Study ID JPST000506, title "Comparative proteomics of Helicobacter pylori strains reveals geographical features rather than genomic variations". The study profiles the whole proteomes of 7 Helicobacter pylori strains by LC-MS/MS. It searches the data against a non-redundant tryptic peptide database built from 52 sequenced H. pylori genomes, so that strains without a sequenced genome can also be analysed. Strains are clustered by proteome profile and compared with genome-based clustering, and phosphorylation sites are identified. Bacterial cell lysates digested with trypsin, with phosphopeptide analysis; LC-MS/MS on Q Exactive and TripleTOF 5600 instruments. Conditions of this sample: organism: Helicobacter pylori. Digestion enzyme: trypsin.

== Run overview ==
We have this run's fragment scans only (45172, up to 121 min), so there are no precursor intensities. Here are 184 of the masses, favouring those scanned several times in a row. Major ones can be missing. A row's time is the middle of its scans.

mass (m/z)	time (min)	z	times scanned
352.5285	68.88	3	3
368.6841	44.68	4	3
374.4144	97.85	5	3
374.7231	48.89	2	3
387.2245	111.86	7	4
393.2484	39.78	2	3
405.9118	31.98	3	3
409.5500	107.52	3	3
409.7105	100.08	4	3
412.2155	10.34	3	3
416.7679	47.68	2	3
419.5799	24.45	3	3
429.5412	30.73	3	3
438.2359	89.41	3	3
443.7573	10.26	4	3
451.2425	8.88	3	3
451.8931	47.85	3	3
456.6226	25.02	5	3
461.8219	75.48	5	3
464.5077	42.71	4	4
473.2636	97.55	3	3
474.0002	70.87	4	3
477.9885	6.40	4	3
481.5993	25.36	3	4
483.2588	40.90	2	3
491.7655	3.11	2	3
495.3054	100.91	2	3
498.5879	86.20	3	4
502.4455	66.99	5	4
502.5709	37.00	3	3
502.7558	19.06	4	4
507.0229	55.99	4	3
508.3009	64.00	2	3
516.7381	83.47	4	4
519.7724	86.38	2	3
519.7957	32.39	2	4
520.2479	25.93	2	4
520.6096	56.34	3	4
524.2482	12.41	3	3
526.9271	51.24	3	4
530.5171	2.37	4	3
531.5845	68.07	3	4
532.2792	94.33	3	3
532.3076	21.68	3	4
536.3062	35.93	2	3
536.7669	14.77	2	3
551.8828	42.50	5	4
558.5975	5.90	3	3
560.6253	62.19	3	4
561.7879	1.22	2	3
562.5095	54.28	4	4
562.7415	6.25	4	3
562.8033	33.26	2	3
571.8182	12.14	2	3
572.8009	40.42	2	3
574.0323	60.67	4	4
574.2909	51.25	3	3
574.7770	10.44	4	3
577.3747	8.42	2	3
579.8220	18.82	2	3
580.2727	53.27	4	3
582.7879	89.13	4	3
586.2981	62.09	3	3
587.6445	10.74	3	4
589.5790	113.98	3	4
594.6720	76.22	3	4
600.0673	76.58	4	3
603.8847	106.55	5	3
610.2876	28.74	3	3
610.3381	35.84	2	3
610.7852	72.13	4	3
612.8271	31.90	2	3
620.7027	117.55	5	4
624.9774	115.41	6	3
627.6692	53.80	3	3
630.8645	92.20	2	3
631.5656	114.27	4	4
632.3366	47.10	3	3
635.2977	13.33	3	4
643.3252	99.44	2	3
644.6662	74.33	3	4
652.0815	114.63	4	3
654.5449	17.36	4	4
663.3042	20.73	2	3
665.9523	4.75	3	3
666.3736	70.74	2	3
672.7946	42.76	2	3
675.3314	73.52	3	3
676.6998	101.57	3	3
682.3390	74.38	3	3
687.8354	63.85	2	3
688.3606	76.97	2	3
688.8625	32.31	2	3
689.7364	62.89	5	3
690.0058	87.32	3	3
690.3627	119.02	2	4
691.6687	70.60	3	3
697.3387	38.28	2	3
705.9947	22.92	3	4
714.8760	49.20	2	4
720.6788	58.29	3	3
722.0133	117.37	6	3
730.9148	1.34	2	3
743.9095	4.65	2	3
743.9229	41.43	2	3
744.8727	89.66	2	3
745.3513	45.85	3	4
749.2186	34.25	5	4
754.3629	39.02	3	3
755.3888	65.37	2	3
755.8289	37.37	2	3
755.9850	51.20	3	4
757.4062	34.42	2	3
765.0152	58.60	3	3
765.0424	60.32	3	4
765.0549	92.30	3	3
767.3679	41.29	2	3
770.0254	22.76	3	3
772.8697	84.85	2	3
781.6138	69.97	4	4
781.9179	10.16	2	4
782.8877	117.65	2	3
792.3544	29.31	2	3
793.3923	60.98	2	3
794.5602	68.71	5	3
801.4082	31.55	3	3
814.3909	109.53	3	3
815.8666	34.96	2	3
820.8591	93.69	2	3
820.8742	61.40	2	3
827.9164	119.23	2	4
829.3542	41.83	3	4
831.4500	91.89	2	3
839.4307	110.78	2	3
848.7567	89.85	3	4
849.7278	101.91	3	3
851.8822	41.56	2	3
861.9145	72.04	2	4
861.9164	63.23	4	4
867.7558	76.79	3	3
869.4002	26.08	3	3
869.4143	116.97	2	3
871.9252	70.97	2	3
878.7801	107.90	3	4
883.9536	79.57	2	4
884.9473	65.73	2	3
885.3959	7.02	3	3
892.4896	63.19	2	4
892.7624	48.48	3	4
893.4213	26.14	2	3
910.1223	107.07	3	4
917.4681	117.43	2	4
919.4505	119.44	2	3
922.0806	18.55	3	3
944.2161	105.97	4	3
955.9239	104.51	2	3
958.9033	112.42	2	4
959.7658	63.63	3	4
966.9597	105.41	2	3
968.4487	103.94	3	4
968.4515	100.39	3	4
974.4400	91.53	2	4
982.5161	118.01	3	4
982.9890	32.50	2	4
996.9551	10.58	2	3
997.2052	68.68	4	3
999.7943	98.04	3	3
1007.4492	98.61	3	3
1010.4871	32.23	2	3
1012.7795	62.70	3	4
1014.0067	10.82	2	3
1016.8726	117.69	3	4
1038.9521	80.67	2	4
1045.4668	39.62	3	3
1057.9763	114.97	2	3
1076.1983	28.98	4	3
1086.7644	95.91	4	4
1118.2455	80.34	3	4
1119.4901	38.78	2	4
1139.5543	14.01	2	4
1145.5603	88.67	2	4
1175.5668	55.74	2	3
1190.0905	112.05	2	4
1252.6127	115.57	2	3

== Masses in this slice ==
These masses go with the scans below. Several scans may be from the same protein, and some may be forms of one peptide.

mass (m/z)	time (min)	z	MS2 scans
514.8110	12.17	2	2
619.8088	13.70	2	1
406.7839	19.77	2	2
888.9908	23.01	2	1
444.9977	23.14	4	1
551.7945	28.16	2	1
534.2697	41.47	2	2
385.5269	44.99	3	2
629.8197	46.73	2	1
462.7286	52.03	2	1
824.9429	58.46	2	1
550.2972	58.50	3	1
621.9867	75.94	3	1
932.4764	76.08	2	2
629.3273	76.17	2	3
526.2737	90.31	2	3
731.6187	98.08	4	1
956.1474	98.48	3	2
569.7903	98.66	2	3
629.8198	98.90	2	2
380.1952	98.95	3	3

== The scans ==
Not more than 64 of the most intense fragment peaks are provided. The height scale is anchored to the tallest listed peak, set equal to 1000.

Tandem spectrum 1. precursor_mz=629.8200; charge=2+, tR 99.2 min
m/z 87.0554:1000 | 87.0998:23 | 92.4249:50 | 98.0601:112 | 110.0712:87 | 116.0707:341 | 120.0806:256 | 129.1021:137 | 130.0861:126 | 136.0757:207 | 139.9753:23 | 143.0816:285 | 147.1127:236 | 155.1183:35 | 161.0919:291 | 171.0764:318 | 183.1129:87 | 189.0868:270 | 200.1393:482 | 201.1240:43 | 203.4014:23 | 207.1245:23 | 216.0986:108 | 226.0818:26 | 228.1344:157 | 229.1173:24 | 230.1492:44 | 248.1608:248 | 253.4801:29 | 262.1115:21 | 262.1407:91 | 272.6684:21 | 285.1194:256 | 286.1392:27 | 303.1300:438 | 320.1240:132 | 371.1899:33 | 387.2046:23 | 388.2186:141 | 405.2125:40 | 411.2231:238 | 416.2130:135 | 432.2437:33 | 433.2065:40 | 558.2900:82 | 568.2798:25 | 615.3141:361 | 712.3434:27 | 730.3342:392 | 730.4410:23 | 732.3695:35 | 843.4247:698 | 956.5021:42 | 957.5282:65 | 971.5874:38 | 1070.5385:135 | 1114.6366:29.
Annotated peaks:
Imm-N	87.0554
Imm-F	120.0806
y1-H2O	129.1021
y1-NH3	130.0861
Imm-Y	136.0757
y1	147.1127
a2	161.0919
b2-H2O	171.0764
b2	189.0868
internal NI-CO	200.1393
internal LN(+0.98)-CO	201.1240
internal TN	216.0986
internal NI	228.1344
internal LN(+0.98)	229.1173
y2-H2O	230.1492
y2	248.1608
b3-H2O	285.1194
internal LN(+0.98)G	286.1392
b3	303.1300
internal N(+0.98)GF	320.1240
a4	388.2186
y3	411.2231
b4	416.2130
internal LN(+0.98)GF	433.2065
y4	558.2900
y5	615.3141
y6	730.3342
y7	843.4247
y8	956.5021
y9	1070.5385
Best hit: STNILN(+0.98)GFYTK
Confidence: 99%
Protein: Outer membrane protein (BIZ48_06495, A0A1Q9JCE7)

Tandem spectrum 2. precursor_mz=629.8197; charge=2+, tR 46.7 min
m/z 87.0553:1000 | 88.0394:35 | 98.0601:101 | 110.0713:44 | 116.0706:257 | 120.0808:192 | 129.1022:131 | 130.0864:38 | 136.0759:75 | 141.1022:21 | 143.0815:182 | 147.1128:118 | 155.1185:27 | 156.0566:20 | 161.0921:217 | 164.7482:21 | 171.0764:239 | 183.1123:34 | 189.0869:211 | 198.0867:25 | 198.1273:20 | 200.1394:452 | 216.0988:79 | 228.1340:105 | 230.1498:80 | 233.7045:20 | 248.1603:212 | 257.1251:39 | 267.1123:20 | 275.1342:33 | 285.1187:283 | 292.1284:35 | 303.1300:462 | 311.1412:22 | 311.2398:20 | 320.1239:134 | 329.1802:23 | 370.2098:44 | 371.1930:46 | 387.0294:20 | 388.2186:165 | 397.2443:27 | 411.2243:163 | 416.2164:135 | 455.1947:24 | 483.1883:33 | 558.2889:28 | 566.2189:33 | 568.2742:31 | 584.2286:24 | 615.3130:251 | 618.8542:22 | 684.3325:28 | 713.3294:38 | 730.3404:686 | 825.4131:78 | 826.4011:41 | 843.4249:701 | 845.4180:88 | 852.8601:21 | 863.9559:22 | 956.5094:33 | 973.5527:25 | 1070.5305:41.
Same precursor as scan 1, but 52 min earlier. Recurring here: scan 1's y1, y2, y3, y4, y5, y6, y7 and y8.
Annotated peaks:
Imm-N	87.0553
Imm-F	120.0808
y1-H2O	129.1022
y1-NH3	130.0864
Imm-Y	136.0759
y1	147.1128
a2	161.0921
b2-H2O	171.0764
b2	189.0869
internal TN-H2O	198.0867
internal NI-CO	200.1394
internal TN	216.0988
internal NI	228.1340
y2-H2O	230.1498
y2	248.1603
a3	275.1342
b3-H2O	285.1187
b3	303.1300
internal FY	311.1412
internal N(+0.98)GF	320.1239
internal TNI	329.1802
a4	388.2186
y3	411.2243
b4	416.2164
internal N(+0.98)GFY	483.1883
y4	558.2889
y5	615.3130
y6	730.3404
y7-H2O	825.4131
y7-NH3	826.4011
y7	843.4249
y8	956.5094
Best hit: STNILN(+0.98)GFYTK
Confidence: 99%
Protein: Outer membrane protein (BIZ48_06495, A0A1Q9JCE7)

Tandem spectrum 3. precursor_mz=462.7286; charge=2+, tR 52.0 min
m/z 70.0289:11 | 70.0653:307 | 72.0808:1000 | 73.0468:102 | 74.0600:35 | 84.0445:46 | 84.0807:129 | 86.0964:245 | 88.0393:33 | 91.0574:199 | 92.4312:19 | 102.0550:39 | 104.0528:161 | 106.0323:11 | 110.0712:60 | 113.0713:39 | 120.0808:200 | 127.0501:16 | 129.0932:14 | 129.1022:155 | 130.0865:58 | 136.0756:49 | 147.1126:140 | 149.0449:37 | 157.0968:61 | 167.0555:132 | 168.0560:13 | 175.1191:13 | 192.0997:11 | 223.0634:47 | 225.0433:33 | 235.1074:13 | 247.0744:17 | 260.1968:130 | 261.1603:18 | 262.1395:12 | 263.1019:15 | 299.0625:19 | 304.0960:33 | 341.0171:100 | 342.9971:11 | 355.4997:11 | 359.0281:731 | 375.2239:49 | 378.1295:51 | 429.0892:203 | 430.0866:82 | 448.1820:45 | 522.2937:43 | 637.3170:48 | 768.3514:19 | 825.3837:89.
Annotated peaks:
Imm-V	72.0808
Imm-K-NH3	84.0807
Imm-L/I	86.0964
Imm-D	88.0393
Imm-M	104.0528
Imm-F	120.0808
a2	129.1022
y1-NH3	130.0865
y1	147.1126
b2	157.0968
internal DF-CO	235.1074
internal MD	247.0744
y2	260.1968
internal DF	263.1019
internal GMD	304.0960
y3	375.2239
internal DFD	378.1295
y4	522.2937
y5	637.3170
y6	768.3514
y7	825.3837
Best hit: VGMDFDLK
Confidence: 99%
Protein: Bifunctional protein FolD (folD, P56467)

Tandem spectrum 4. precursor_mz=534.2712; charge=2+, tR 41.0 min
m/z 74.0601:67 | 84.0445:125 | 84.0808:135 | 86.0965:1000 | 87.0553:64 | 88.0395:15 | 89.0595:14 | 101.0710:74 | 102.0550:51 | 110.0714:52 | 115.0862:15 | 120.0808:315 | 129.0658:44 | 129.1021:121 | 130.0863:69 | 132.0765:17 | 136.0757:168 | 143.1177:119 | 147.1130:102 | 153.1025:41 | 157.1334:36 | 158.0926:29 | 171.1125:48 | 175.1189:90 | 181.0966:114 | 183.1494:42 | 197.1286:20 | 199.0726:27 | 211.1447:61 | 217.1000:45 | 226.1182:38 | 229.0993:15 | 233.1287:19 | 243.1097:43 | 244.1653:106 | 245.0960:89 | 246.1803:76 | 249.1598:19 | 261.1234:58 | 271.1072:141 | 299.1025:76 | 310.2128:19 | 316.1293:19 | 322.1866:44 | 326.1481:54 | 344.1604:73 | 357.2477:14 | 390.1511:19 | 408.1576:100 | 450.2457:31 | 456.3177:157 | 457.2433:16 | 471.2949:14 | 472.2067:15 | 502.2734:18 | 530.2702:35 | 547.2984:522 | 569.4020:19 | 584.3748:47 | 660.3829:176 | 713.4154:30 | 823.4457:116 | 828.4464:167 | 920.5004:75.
Annotated peaks:
Imm-Q-NH3	84.0445
Imm-L/I	86.0965
Imm-Q	101.0710
Imm-F	120.0808
Imm-Y	136.0757
y1-NH3	158.0926
y1	175.1189
b2-CH4SO	181.0966
internal LP-CO	183.1494
internal LP	211.1447
a2	217.1000
internal PQ	226.1182
internal PY-CO	233.1287
b2	245.0960
internal PY	261.1234
y2	322.1866
b3-CH4SO	344.1604
b3-H2O	390.1511
b3	408.1576
y3	450.2457
b4-CH4SO	457.2433
precursor-CH4SO++	502.2734
y4-NH3	530.2702
y4	547.2984
y5	660.3829
y6	823.4457
y7	920.5004
Best hit: M(+15.99)PYLPQFR
Confidence: 99%
Protein: Outer membrane protein (BIZ48_06495, A0A1Q9JCE7)

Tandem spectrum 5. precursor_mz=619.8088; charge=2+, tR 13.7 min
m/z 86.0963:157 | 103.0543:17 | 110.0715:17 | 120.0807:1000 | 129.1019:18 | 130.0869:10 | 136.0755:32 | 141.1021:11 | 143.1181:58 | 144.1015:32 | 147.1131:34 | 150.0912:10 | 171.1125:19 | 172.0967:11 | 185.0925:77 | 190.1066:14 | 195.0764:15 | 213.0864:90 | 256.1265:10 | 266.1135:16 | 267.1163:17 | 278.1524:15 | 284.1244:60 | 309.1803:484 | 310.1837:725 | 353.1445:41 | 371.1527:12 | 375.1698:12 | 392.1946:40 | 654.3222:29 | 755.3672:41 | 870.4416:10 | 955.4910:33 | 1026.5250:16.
Annotated peaks:
Imm-L/I	86.0963
y1-H2O	129.1019
y1-NH3	130.0869
Imm-Y	136.0755
y1	147.1131
a2	185.0925
b2-H2O	195.0764
b2	213.0864
a3	256.1265
b3-H2O	266.1135
y2	278.1524
b3	284.1244
b4-H2O	353.1445
b4	371.1527
y3-NH3	375.1698
y3	392.1946
y5	654.3222
y6	755.3672
y8	955.4910
y9	1026.5250
Best hit: DPASITYVNMK
Confidence: 99%
Protein: Bifunctional protein FolD (folD, P56467)

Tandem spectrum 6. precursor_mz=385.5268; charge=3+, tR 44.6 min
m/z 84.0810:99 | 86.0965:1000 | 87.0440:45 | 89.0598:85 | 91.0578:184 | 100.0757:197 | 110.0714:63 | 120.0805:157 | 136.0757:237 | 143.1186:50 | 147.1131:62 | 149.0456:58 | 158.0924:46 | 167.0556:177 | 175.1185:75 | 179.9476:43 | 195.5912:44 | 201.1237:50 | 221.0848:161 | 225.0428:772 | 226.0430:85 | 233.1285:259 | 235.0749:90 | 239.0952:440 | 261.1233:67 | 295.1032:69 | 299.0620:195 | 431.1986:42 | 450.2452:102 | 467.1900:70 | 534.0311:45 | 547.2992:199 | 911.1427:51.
Against scan 4, the neutral mass is about 87.03 Da heavier. The peaks in common include scan 4's y1, y3 and y4.
Annotated peaks:
Imm-L/I	86.0965
Imm-F	120.0805
Imm-Y	136.0757
y1-NH3	158.0924
y1	175.1185
b2	235.0749
y3	450.2452
y4	547.2992
Best hit: SM(+15.99)PYLPQFR
Confidence: 98%
Protein: Outer membrane protein (BIZ48_06495, A0A1Q9JCE7)

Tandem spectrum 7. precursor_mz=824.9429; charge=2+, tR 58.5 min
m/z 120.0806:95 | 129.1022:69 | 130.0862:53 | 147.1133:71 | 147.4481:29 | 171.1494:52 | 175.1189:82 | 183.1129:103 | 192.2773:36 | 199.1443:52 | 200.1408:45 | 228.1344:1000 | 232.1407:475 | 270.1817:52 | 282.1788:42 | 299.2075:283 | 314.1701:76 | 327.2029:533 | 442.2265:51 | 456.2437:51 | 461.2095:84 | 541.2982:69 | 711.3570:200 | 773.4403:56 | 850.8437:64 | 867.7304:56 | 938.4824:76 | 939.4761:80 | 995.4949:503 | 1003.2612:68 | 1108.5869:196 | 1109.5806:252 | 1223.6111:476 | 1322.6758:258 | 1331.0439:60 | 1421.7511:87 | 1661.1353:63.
Annotated peaks:
internal VV-CO	171.1494
y1	175.1189
internal VV	199.1443
a3	200.1408
b3	228.1344
y2	232.1407
internal AVV	270.1817
a4	299.2075
internal VVD	314.1701
b4	327.2029
y4	461.2095
b6	541.2982
y6	711.3570
y8	938.4824
y9	995.4949
y10	1108.5869
y10 iso1	1109.5806
y11	1223.6111
y12	1322.6758
y13	1421.7511
Best hit: GAVVVDIGINHLNDGR
Confidence: 99%
Protein: Bifunctional protein FolD (folD, P56467)

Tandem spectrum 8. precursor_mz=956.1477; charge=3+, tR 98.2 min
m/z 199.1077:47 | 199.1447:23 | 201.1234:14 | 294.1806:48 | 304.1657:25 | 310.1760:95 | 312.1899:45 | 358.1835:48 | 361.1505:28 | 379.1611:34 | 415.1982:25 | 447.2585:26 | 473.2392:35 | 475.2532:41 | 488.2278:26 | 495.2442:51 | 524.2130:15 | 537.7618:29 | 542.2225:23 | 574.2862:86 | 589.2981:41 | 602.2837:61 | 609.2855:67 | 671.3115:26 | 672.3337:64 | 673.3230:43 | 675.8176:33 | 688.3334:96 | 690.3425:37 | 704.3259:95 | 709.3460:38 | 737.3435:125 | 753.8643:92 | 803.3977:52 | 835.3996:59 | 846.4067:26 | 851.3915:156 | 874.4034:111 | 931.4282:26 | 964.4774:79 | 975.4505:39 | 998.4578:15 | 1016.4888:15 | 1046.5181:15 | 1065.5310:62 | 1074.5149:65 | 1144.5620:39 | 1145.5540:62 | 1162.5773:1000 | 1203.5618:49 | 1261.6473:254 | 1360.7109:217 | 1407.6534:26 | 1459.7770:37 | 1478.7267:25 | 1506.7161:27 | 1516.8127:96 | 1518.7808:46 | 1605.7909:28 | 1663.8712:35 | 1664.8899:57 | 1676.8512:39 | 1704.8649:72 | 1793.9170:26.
Annotated peaks:
internal PT	199.1077
internal VV	199.1447
internal TV	201.1234
internal PTI-H2O	294.1806
internal FGV	304.1657
y2	310.1760
internal PTI	312.1899
b3	358.1835
internal YNT-H2O	361.1505
internal YNT	379.1611
y3	473.2392
internal PTIY	475.2532
b8++	488.2278
b4	495.2442
b9++	537.7618
internal YNTY	542.2225
y4	574.2862
internal PTIYN	589.2981
b10++	602.2837
b5	609.2855
b11++	675.8176
y5	688.3334
internal PTIYNT	690.3425
b12++	704.3259
a6	709.3460
b6	737.3435
b13++	753.8643
b14++	803.3977
a7	846.4067
y6	851.3915
b7	874.4034
y7	964.4774
b8	975.4505
a9	1046.5181
y8	1065.5310
b9	1074.5149
y9-H2O	1144.5620
y9-NH3	1145.5540
y9	1162.5773
b10	1203.5618
y10	1261.6473
y11	1360.7109
b12	1407.6534
y12	1459.7770
a13	1478.7267
b13	1506.7161
y13	1516.8127
b14	1605.7909
y14	1663.8712
a15	1676.8512
b15	1704.8649
Best hit: SNRHNQHTVEFGVVVPTIYNTYYK
Confidence: 99%
Protein: Outer membrane protein (BIZ48_06495, A0A1Q9JCE7)

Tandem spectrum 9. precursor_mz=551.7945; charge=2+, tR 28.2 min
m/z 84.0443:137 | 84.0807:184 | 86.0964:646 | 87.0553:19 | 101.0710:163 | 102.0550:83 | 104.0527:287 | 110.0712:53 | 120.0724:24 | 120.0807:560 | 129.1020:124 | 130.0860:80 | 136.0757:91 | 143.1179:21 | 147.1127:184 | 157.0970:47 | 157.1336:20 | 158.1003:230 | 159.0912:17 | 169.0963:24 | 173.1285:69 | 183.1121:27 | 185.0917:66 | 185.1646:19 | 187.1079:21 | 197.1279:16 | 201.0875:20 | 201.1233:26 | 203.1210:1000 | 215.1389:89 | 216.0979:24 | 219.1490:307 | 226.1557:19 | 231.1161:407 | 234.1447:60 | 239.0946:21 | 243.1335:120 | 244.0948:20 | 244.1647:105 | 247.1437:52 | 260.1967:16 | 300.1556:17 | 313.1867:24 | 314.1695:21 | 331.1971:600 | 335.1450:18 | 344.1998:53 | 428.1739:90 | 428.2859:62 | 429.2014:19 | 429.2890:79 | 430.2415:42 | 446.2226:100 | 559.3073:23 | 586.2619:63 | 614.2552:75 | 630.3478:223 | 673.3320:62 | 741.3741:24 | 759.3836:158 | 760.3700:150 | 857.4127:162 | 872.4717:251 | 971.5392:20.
Annotated peaks:
Imm-E-H2O	84.0443
Imm-K-NH3	84.0807
Imm-L/I	86.0964
Imm-E	102.0550
Imm-M	104.0527
y1-H2O	129.1020
y1-NH3	130.0860
y1	147.1127
internal PS-CO	157.0970
internal PS	185.0917
internal EA	201.0875
a2	203.1210
internal LE-CO	215.1389
b2	231.1161
y2	234.1447
internal LE	243.1335
internal AID	300.1556
y3-H2O	313.1867
y3-NH3	314.1695
y3	331.1971
b3	344.1998
y4-NH3	429.2014
y4	446.2226
y5	559.3073
y6	630.3478
y7-H2O	741.3741
y7	759.3836
y8	872.4717
y9	971.5392
Best hit: MVLEAIDPSK
Confidence: 99%
Protein: a variant or close relative of Bifunctional protein FolD (folD, P56467)

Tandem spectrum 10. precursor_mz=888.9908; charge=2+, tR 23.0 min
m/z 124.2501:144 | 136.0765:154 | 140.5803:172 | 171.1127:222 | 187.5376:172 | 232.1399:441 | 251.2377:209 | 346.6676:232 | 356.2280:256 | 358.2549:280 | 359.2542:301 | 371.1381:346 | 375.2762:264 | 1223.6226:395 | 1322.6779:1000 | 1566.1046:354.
Relative to scan 7, this peptide measures about 128.10 Da heavier. Recurring here: scan 7's y2, y11 and y12. Shifted by that mass: that scan's b3 to 356.2280 (b4 here).
Annotated peaks:
internal AV	171.1127
y2	232.1399
b4	356.2280
y11	1223.6226
y12	1322.6779
Best hit: KGAVVVDIGINHLNDGR
Confidence: 90%
Protein: Bifunctional protein FolD (folD, P56467)

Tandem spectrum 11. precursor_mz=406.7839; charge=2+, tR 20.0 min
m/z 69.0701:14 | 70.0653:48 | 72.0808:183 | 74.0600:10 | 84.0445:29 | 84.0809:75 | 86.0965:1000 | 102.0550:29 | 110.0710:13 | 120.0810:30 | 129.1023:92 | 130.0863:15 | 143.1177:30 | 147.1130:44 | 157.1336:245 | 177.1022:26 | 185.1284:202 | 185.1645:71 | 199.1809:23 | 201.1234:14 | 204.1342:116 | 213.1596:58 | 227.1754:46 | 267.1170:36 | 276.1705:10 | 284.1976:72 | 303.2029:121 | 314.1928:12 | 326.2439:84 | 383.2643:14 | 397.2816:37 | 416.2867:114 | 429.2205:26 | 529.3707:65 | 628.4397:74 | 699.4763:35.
Annotated peaks:
Imm-V	72.0808
Imm-K-NH3	84.0809
Imm-L/I	86.0965
y1-H2O	129.1023
y1-NH3	130.0863
y1	147.1130
a2	157.1336
b2	185.1284
internal VI-CO	185.1645
internal IL-CO	199.1809
y2	204.1342
internal VI	213.1596
internal IL	227.1754
b3	284.1976
y3	303.2029
internal VIL	326.2439
internal ILVG	383.2643
b4	397.2816
y4	416.2867
y5	529.3707
y6	628.4397
y7	699.4763
Best hit: LAVILVGK
Confidence: 99%
Protein: Bifunctional protein FolD (folD, P56467)

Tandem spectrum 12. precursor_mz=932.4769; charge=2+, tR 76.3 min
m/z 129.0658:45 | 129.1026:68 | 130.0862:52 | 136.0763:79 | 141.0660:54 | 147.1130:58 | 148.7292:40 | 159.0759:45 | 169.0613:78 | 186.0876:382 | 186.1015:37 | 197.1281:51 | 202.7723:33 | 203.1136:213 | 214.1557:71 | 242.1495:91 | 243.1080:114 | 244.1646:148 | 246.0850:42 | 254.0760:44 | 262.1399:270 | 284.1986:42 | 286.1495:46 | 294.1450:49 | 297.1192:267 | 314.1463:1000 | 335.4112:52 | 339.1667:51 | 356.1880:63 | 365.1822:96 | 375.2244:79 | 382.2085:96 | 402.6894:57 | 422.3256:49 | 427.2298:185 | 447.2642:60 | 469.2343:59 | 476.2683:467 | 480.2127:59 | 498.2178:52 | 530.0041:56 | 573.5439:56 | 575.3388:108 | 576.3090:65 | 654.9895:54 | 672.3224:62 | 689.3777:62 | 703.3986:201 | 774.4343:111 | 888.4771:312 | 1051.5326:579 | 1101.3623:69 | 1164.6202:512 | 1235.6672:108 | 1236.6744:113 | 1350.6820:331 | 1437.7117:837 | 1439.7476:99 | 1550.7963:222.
Annotated peaks:
y1-H2O	129.1026
y1-NH3	130.0862
Imm-Y	136.0763
y1	147.1130
b2-NH3	169.0613
b2	186.0876
internal QL-CO	214.1557
internal QL	242.1495
internal NQ	243.1080
y2	262.1399
a3	286.1495
b3-NH3	297.1192
b3	314.1463
y3	375.2244
b4	427.2298
y4	476.2683
y5	575.3388
y6	703.3986
y7	774.4343
y8	888.4771
y9	1051.5326
y10	1164.6202
y11	1235.6672
y11 iso1	1236.6744
y12	1350.6820
y13	1437.7117
y14	1550.7963
Best hit: ANQLSN(+0.98)ALYNAQVTLDK
Confidence: 99%
Protein: a variant or close relative of Outer membrane protein (BIZ48_06495, A0A1Q9JCE7)

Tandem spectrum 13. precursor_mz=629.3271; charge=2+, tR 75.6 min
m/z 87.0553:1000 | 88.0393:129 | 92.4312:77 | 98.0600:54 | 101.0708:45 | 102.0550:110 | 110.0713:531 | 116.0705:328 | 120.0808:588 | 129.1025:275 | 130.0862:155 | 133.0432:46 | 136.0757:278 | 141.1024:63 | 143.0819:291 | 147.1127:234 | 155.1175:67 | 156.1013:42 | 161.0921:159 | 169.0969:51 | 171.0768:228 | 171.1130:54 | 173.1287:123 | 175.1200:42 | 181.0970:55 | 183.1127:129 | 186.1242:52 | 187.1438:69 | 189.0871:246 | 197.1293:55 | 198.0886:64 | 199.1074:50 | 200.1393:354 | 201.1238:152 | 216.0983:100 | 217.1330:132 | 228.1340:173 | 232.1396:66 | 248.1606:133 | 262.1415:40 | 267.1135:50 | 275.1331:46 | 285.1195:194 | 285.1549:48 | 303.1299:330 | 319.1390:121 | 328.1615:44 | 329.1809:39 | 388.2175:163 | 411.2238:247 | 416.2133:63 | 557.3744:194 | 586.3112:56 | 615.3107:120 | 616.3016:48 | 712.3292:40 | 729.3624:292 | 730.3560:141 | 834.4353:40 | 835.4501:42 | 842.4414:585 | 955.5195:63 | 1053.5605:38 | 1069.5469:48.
Against scan 2, this peptide measures about 0.99 Da lighter. Shared peaks include that scan's b2, b3, b4, y1, y2, y3 and y5. Moved by the same mass: that scan's y6 to 729.3624, y7 to 842.4414, y8 to 955.5195.
Annotated peaks:
Imm-N	87.0553
Imm-F	120.0808
y1-H2O	129.1025
y1-NH3	130.0862
Imm-Y	136.0757
y1	147.1127
a2	161.0921
b2-H2O	171.0768
b2	189.0871
internal TN-H2O	198.0886
internal NI-CO	200.1393
internal TN	216.0983
internal NI	228.1340
y2	248.1606
a3	275.1331
b3-H2O	285.1195
internal LNG	285.1549
b3	303.1299
internal NGF	319.1390
internal TNI	329.1809
a4	388.2175
y3	411.2238
b4	416.2133
y5	615.3107
y6-NH3	712.3292
y6	729.3624
y7	842.4414
y8	955.5195
Best hit: STNILNGFYTK
Confidence: 99%
Protein: Outer membrane protein (BIZ48_06495, A0A1Q9JCE7)

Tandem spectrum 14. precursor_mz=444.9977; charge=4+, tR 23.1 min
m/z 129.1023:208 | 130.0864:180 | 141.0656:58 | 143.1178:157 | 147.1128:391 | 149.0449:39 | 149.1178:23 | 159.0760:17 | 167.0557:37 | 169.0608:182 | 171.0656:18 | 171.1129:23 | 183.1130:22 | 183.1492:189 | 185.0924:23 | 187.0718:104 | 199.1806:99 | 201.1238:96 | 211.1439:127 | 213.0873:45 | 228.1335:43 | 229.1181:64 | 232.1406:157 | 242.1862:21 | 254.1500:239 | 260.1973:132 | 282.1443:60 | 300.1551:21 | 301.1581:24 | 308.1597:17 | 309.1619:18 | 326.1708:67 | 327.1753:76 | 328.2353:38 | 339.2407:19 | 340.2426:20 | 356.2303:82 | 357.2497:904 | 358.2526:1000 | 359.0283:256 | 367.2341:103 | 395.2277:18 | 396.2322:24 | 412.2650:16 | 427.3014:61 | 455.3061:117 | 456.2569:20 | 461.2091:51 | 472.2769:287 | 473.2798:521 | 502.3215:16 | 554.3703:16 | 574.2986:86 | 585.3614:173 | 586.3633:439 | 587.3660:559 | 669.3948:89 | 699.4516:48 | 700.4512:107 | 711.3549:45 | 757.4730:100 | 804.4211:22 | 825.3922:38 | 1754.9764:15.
Compared with scan 7, the neutral mass is about 128.09 Da heavier. Shared peaks include that scan's y2, y4 and y6. Shifted by that mass: scan 7's b3 to 356.2303 (b4 here), b6 to 669.3948 (b7 here).
Annotated peaks:
y2	232.1406
a4	328.2353
b4	356.2303
a5	427.3014
b5	455.3061
y4	461.2091
b6	554.3703
y5	574.2986
b7	669.3948
y6	711.3549
y7	825.3922
Best hit: KGAVVVDIGINHLNDGR
Confidence: 90%
Protein: Bifunctional protein FolD (folD, P56467)

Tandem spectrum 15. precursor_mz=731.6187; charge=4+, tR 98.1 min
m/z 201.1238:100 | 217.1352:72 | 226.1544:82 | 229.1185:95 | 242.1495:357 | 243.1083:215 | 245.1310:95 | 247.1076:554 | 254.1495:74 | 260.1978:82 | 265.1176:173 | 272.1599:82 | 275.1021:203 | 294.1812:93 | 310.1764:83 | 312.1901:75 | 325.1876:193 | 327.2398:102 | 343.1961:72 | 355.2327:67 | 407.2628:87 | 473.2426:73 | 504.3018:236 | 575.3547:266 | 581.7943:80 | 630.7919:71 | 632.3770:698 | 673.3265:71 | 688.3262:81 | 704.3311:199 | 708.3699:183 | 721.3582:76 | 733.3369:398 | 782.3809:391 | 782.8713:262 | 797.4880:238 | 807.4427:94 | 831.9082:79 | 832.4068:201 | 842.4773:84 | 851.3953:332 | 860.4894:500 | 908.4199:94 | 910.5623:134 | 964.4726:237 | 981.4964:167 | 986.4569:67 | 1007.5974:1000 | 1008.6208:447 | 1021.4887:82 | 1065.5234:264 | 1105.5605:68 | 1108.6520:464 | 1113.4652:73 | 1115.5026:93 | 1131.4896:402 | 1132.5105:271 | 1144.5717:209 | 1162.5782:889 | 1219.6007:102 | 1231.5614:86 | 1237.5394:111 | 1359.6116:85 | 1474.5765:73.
Annotated peaks:
internal PTI-H2O	294.1812
y2	310.1764
internal PTI	312.1901
internal GVVV	355.2327
y3	473.2426
y9++	581.7943
b10++	630.7919
y5	688.3262
b11++	704.3311
b13++	782.3809
b14++	831.9082
y6	851.3953
y7	964.4726
y8	1065.5234
y9-H2O	1144.5717
y9	1162.5782
Best hit: SNRHNQH(+57.02)TVEFGVVVPTIYNTYYK
Confidence: 15%
Could also be: SNRH(+57.02)NQHTVEFGVVVPTIYNTYYK - 15%; SNRHNQHTVE(+57.02)FGVVVPTIYNTYYK - 5%
Protein: Outer membrane protein (BIZ48_06495, A0A1Q9JCE7), if the peptide is right

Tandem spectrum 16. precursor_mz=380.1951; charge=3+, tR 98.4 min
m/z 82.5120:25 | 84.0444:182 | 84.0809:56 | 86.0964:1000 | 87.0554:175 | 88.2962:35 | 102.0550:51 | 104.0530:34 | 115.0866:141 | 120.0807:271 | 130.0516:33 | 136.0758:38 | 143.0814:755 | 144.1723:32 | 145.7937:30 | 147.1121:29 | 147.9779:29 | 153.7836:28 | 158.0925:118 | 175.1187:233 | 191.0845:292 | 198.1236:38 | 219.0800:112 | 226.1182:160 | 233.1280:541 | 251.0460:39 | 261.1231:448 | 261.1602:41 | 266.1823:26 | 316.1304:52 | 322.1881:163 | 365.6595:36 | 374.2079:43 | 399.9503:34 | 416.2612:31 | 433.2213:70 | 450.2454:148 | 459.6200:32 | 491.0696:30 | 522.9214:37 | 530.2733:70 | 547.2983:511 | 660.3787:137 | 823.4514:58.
Relative to scan 6, this peptide measures about 16.00 Da lighter. The peaks in common include that scan's y1, y3 and y4. Shifted by that mass: scan 6's b2 to 219.0800.
Annotated peaks:
Imm-Q-NH3	84.0444
Imm-L/I	86.0964
Imm-M	104.0530
Imm-F	120.0807
Imm-Y	136.0758
y1-NH3	158.0925
y1	175.1187
a2	191.0845
internal PQ-CO	198.1236
b2	219.0800
internal PQ	226.1182
internal PY-CO	233.1280
internal PY	261.1231
b3	316.1304
y2	322.1881
internal PYL	374.2079
y3-NH3	433.2213
y3	450.2454
y4-NH3	530.2733
y4	547.2983
y5	660.3787
y6	823.4514
Best hit: SMPYLPQFR
Confidence: 99%
Protein: Outer membrane protein (BIZ48_06495, A0A1Q9JCE7)

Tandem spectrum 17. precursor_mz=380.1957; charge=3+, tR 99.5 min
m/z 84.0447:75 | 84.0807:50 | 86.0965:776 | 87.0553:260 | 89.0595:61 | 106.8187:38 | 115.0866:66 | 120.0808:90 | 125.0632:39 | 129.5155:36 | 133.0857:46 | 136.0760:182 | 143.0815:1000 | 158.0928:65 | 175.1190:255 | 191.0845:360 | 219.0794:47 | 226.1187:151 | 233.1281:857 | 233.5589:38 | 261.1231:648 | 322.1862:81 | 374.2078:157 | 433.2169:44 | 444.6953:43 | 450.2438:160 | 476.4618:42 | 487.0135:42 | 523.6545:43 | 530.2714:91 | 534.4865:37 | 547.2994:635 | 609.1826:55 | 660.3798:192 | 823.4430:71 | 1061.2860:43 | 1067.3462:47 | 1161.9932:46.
The same precursor as scan 16. The peaks in common include scan 16's b2, y1, y2, y3, y4, y5 and y6.
Annotated peaks:
Imm-Q-NH3	84.0447
Imm-L/I	86.0965
Imm-F	120.0808
Imm-Y	136.0760
y1-NH3	158.0928
y1	175.1190
a2	191.0845
b2	219.0794
internal PQ	226.1187
internal PY-CO	233.1281
internal PY	261.1231
y2	322.1862
internal PYL	374.2078
y3-NH3	433.2169
y3	450.2438
y4-NH3	530.2714
y4	547.2994
y5	660.3798
y6	823.4430
Best hit: SMPYLPQFR
Confidence: 99%
Protein: Outer membrane protein (BIZ48_06495, A0A1Q9JCE7)

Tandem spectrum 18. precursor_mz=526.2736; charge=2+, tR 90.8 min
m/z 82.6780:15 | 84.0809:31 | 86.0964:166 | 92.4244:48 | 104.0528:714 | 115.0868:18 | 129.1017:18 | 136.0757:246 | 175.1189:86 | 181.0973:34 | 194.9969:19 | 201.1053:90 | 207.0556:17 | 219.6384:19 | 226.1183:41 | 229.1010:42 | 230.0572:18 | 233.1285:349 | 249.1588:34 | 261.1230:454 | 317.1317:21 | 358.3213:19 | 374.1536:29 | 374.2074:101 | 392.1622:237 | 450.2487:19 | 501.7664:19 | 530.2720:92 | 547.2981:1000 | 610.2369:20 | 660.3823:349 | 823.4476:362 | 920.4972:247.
Against scan 4, the neutral mass is about 16.00 Da lighter. The peaks in common include scan 4's y1, y3, y4, y5, y6 and y7. Moved by the same mass: that scan's b2 to 229.1010, b3 to 392.1622.
Annotated peaks:
Imm-L/I	86.0964
Imm-M	104.0528
Imm-Y	136.0757
y1	175.1189
a2	201.1053
internal PQ	226.1183
b2	229.1010
internal PY-CO	233.1285
internal PY	261.1230
b3-H2O	374.1536
internal PYL	374.2074
b3	392.1622
y3	450.2487
y4-NH3	530.2720
y4	547.2981
y5	660.3823
y6	823.4476
y7	920.4972
Best hit: MPYLPQFR
Confidence: 99%
Protein: Outer membrane protein (BIZ48_06495, A0A1Q9JCE7)

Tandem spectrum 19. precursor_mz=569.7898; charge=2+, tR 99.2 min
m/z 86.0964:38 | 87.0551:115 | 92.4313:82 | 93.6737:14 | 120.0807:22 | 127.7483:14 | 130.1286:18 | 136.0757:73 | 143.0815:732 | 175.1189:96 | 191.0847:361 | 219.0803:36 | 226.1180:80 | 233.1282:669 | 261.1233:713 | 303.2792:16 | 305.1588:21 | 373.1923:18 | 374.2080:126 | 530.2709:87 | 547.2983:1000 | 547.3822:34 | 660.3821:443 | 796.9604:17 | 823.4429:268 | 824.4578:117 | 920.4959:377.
Same neutral mass as scan 17, at another charge and at about the same time. The peaks in common include scan 17's b2, y1, y4, y5 and y6.
Annotated peaks:
Imm-L/I	86.0964
Imm-F	120.0807
Imm-Y	136.0757
y1	175.1189
a2	191.0847
b2	219.0803
internal PQ	226.1180
internal PY-CO	233.1282
internal PY	261.1233
y2-NH3	305.1588
internal PYL	374.2080
y4-NH3	530.2709
y4	547.2983
y5	660.3821
y6	823.4429
y7	920.4959
Best hit: SMPYLPQFR
Confidence: 99%
Protein: Outer membrane protein (BIZ48_06495, A0A1Q9JCE7)

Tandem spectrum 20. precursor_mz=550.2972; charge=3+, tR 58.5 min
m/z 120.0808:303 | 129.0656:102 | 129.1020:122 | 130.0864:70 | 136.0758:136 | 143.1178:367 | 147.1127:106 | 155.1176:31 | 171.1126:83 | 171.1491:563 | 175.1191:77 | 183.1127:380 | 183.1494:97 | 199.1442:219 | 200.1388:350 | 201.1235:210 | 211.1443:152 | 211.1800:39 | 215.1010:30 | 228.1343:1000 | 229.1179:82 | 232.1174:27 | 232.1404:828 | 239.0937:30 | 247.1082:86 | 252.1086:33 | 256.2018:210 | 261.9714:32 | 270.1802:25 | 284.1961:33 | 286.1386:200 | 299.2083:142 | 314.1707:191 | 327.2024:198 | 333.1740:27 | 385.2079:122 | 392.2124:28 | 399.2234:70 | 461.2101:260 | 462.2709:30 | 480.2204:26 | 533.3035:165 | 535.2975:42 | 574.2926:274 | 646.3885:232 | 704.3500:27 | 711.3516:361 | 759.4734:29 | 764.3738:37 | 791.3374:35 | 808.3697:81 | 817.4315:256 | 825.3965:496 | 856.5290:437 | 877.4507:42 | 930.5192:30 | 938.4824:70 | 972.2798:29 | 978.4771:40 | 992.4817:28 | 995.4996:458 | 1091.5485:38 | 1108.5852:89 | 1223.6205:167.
The same neutral mass as scan 7, in a different charge state and at about the same time. Shared peaks include that scan's y1, y2, y4, y6, y8, y9, y10 and y11.
Annotated peaks:
b2	129.0656
internal AV-CO	143.1178
internal AV	171.1126
internal VV-CO	171.1491
y1	175.1191
internal VV	199.1442
a3	200.1388
internal DI-CO	201.1235
internal VD	215.1010
b3	228.1343
internal DI	229.1179
y2	232.1404
internal NH	252.1086
internal AVV	270.1802
internal IGI	284.1961
internal DIG	286.1386
a4	299.2083
internal VVD	314.1707
b4	327.2024
internal VDIG	385.2079
internal DIGI	399.2234
y4	461.2101
internal HLND	480.2204
y5	574.2926
y6	711.3516
y7-NH3	808.3697
y7	825.3965
y8	938.4824
y9-NH3	978.4771
y9	995.4996
y10	1108.5852
y11	1223.6205
Best hit: GAVVVDIGINHLNDGR
Confidence: 99%
Protein: Bifunctional protein FolD (folD, P56467)

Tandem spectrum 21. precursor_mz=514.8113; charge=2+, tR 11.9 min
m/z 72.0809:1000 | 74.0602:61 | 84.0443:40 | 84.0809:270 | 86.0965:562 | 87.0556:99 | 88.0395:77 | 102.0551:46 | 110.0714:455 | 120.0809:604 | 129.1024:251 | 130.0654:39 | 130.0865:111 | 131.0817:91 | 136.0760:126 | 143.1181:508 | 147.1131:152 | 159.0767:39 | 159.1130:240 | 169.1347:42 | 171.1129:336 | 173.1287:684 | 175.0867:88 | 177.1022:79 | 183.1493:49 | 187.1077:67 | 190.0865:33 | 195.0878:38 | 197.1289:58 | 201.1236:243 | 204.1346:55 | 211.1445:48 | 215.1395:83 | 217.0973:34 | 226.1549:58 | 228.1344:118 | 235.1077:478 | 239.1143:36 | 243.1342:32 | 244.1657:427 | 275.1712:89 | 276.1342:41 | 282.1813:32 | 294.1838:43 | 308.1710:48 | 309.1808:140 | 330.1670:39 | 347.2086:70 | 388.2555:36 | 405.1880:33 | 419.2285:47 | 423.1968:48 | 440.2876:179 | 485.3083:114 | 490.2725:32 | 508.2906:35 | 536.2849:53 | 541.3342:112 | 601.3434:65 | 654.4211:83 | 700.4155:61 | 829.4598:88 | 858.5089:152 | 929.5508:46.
Annotated peaks:
Imm-V	72.0809
Imm-T	74.0602
Imm-K-NH3	84.0809
Imm-L/I	86.0965
Imm-F	120.0809
y1-H2O	129.1024
y1-NH3	130.0865
a2	143.1181
y1	147.1131
internal PV-CO	169.1347
b2	171.1129
internal PV	197.1289
internal IT	215.1395
y2-H2O	226.1549
b3	228.1344
y2	244.1657
internal AGF	276.1342
internal GFIT	419.2285
y4	440.2876
y5	541.3342
y6	654.4211
y8	858.5089
y9	929.5508
Best hit: VAGFITPVPK
Confidence: 99%
Protein: Bifunctional protein FolD (folD, P56467)
Likely interfering peptide: SLEVGHIFK, 2+, precursor 515.29. Ions: b2 201.1236, y2 294.1838, b3 330.1670, y5 601.3434, y6 700.4155, y7 829.4598

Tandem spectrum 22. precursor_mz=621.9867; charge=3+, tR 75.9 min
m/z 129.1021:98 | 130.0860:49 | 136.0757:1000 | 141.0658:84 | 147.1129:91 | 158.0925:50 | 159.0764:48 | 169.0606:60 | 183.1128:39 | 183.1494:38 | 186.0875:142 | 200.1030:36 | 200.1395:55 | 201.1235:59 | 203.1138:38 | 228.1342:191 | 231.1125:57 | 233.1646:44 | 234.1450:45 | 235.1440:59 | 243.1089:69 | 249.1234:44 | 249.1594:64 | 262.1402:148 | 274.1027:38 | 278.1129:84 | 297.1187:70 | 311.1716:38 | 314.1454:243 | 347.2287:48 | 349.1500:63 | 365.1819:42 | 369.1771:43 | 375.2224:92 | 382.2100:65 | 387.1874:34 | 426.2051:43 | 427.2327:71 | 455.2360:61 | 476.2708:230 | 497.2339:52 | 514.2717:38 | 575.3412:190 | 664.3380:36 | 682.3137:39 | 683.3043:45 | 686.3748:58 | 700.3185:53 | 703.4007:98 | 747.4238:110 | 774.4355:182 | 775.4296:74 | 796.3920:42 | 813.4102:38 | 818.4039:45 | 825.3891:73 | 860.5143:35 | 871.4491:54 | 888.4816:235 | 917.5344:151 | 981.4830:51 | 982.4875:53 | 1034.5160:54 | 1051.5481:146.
The same neutral mass as scan 12, in a different charge state and at about the same time. The peaks in common include that scan's y2, y3, y4, y5, y6, y7, y8 and y9.
Annotated peaks:
y1-H2O	129.1021
y1-NH3	130.0860
Imm-Y	136.0757
y1	147.1129
a2	158.0925
b2-NH3	169.0606
internal LS-H2O	183.1128
b2	186.0875
internal AQ	200.1030
internal QV-CO	200.1395
internal LS	201.1235
internal QV	228.1342
internal NQ	243.1089
y2	262.1402
internal SN(+0.98)A	274.1027
internal YN	278.1129
b3-NH3	297.1187
b3	314.1454
internal YNA	349.1500
y3	375.2224
internal LSN(+0.98)A	387.1874
b4	427.2327
y4	476.2708
b5-NH3	497.2339
y5	575.3412
b7-H2O	682.3137
b7-NH3	683.3043
y6-NH3	686.3748
b7	700.3185
y6	703.4007
y7	774.4355
b8-NH3	796.3920
b8	813.4102
y8-NH3	871.4491
y8	888.4816
y9-NH3	1034.5160
y9	1051.5481
Best hit: ANQLSN(+0.98)ALYNAQVTLDK
Confidence: 80%
Protein: a variant or close relative of Outer membrane protein (BIZ48_06495, A0A1Q9JCE7), if the peptide is right

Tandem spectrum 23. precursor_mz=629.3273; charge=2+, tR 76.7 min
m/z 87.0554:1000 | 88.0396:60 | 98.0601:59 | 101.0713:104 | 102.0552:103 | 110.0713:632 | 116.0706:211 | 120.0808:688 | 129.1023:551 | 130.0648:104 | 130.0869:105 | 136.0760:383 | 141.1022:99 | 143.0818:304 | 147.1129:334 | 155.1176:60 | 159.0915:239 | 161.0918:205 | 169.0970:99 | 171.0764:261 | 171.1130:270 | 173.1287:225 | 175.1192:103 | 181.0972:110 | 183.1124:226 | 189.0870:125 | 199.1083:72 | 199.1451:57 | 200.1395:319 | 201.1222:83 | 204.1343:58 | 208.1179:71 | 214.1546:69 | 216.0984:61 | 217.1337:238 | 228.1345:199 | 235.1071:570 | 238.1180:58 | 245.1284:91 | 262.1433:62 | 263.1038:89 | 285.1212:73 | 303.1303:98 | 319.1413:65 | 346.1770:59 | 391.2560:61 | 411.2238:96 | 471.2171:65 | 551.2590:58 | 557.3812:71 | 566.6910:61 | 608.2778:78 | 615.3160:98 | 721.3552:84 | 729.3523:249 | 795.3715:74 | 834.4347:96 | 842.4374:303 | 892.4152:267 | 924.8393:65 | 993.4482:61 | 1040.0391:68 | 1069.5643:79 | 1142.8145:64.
Same precursor as scan 13. The peaks in common include that scan's b2, b3, y1, y3, y5, y6 and y7.
Annotated peaks:
Imm-N	87.0554
Imm-F	120.0808
y1-H2O	129.1023
y1-NH3	130.0869
Imm-Y	136.0760
y1	147.1129
a2	161.0918
b2-H2O	171.0764
b2	189.0870
b3-H2O	285.1212
b3	303.1303
internal NGF	319.1413
y3	411.2238
y5	615.3160
y6	729.3523
y7	842.4374
y9	1069.5643
Best hit: STNILNGFYTK
Confidence: 99%
Protein: Outer membrane protein (BIZ48_06495, A0A1Q9JCE7)

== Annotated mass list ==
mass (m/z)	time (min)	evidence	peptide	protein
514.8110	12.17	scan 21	VAGFITPVPK	folD
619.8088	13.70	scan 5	DPASITYVNMK	folD
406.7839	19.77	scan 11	LAVILVGK	folD
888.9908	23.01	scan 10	KGAVVVDIGINHLNDGR	folD
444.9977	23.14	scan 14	KGAVVVDIGINHLNDGR	folD
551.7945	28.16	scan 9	MVLEAIDPSK	a variant or close relative of folD
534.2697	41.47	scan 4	M(+15.99)PYLPQFR	Outer membrane protein (A0A1Q9JCE7)
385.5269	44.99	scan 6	SM(+15.99)PYLPQFR	Outer membrane protein (A0A1Q9JCE7)
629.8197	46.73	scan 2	STNILN(+0.98)GFYTK	Outer membrane protein (A0A1Q9JCE7)
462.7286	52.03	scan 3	VGMDFDLK	folD
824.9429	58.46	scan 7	GAVVVDIGINHLNDGR	folD
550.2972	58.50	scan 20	GAVVVDIGINHLNDGR	folD
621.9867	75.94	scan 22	ANQLSN(+0.98)ALYNAQVTLDK (uncertain)	a variant or close relative of Outer membrane protein (A0A1Q9JCE7), if the peptide is right
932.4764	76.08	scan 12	ANQLSN(+0.98)ALYNAQVTLDK	a variant or close relative of Outer membrane protein (A0A1Q9JCE7)
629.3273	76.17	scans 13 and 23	STNILNGFYTK	Outer membrane protein (A0A1Q9JCE7)
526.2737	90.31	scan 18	MPYLPQFR	Outer membrane protein (A0A1Q9JCE7)
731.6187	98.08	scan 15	SNRHNQH(+57.02)TVEFGVVVPTIYNTYYK (only a guess)	Outer membrane protein (A0A1Q9JCE7), if the peptide is right
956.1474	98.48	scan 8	SNRHNQHTVEFGVVVPTIYNTYYK	Outer membrane protein (A0A1Q9JCE7)
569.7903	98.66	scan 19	SMPYLPQFR	Outer membrane protein (A0A1Q9JCE7)
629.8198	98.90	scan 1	STNILN(+0.98)GFYTK	Outer membrane protein (A0A1Q9JCE7)
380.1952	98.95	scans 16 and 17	SMPYLPQFR	Outer membrane protein (A0A1Q9JCE7)

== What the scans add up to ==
- Scans 1, 2, 4, 6, 8, 12, 13, 16, 17, 18, 19 and 23: 5 peptides of Outer membrane protein (BIZ48_06495, A0A1Q9JCE7) or of its close relatives. Scans 15 and 22 may belong here too.
- Scans 3, 5, 7, 9, 10, 11, 14, 20 and 21: 7 peptides of Bifunctional protein FolD (folD, P56467) or of its close relatives.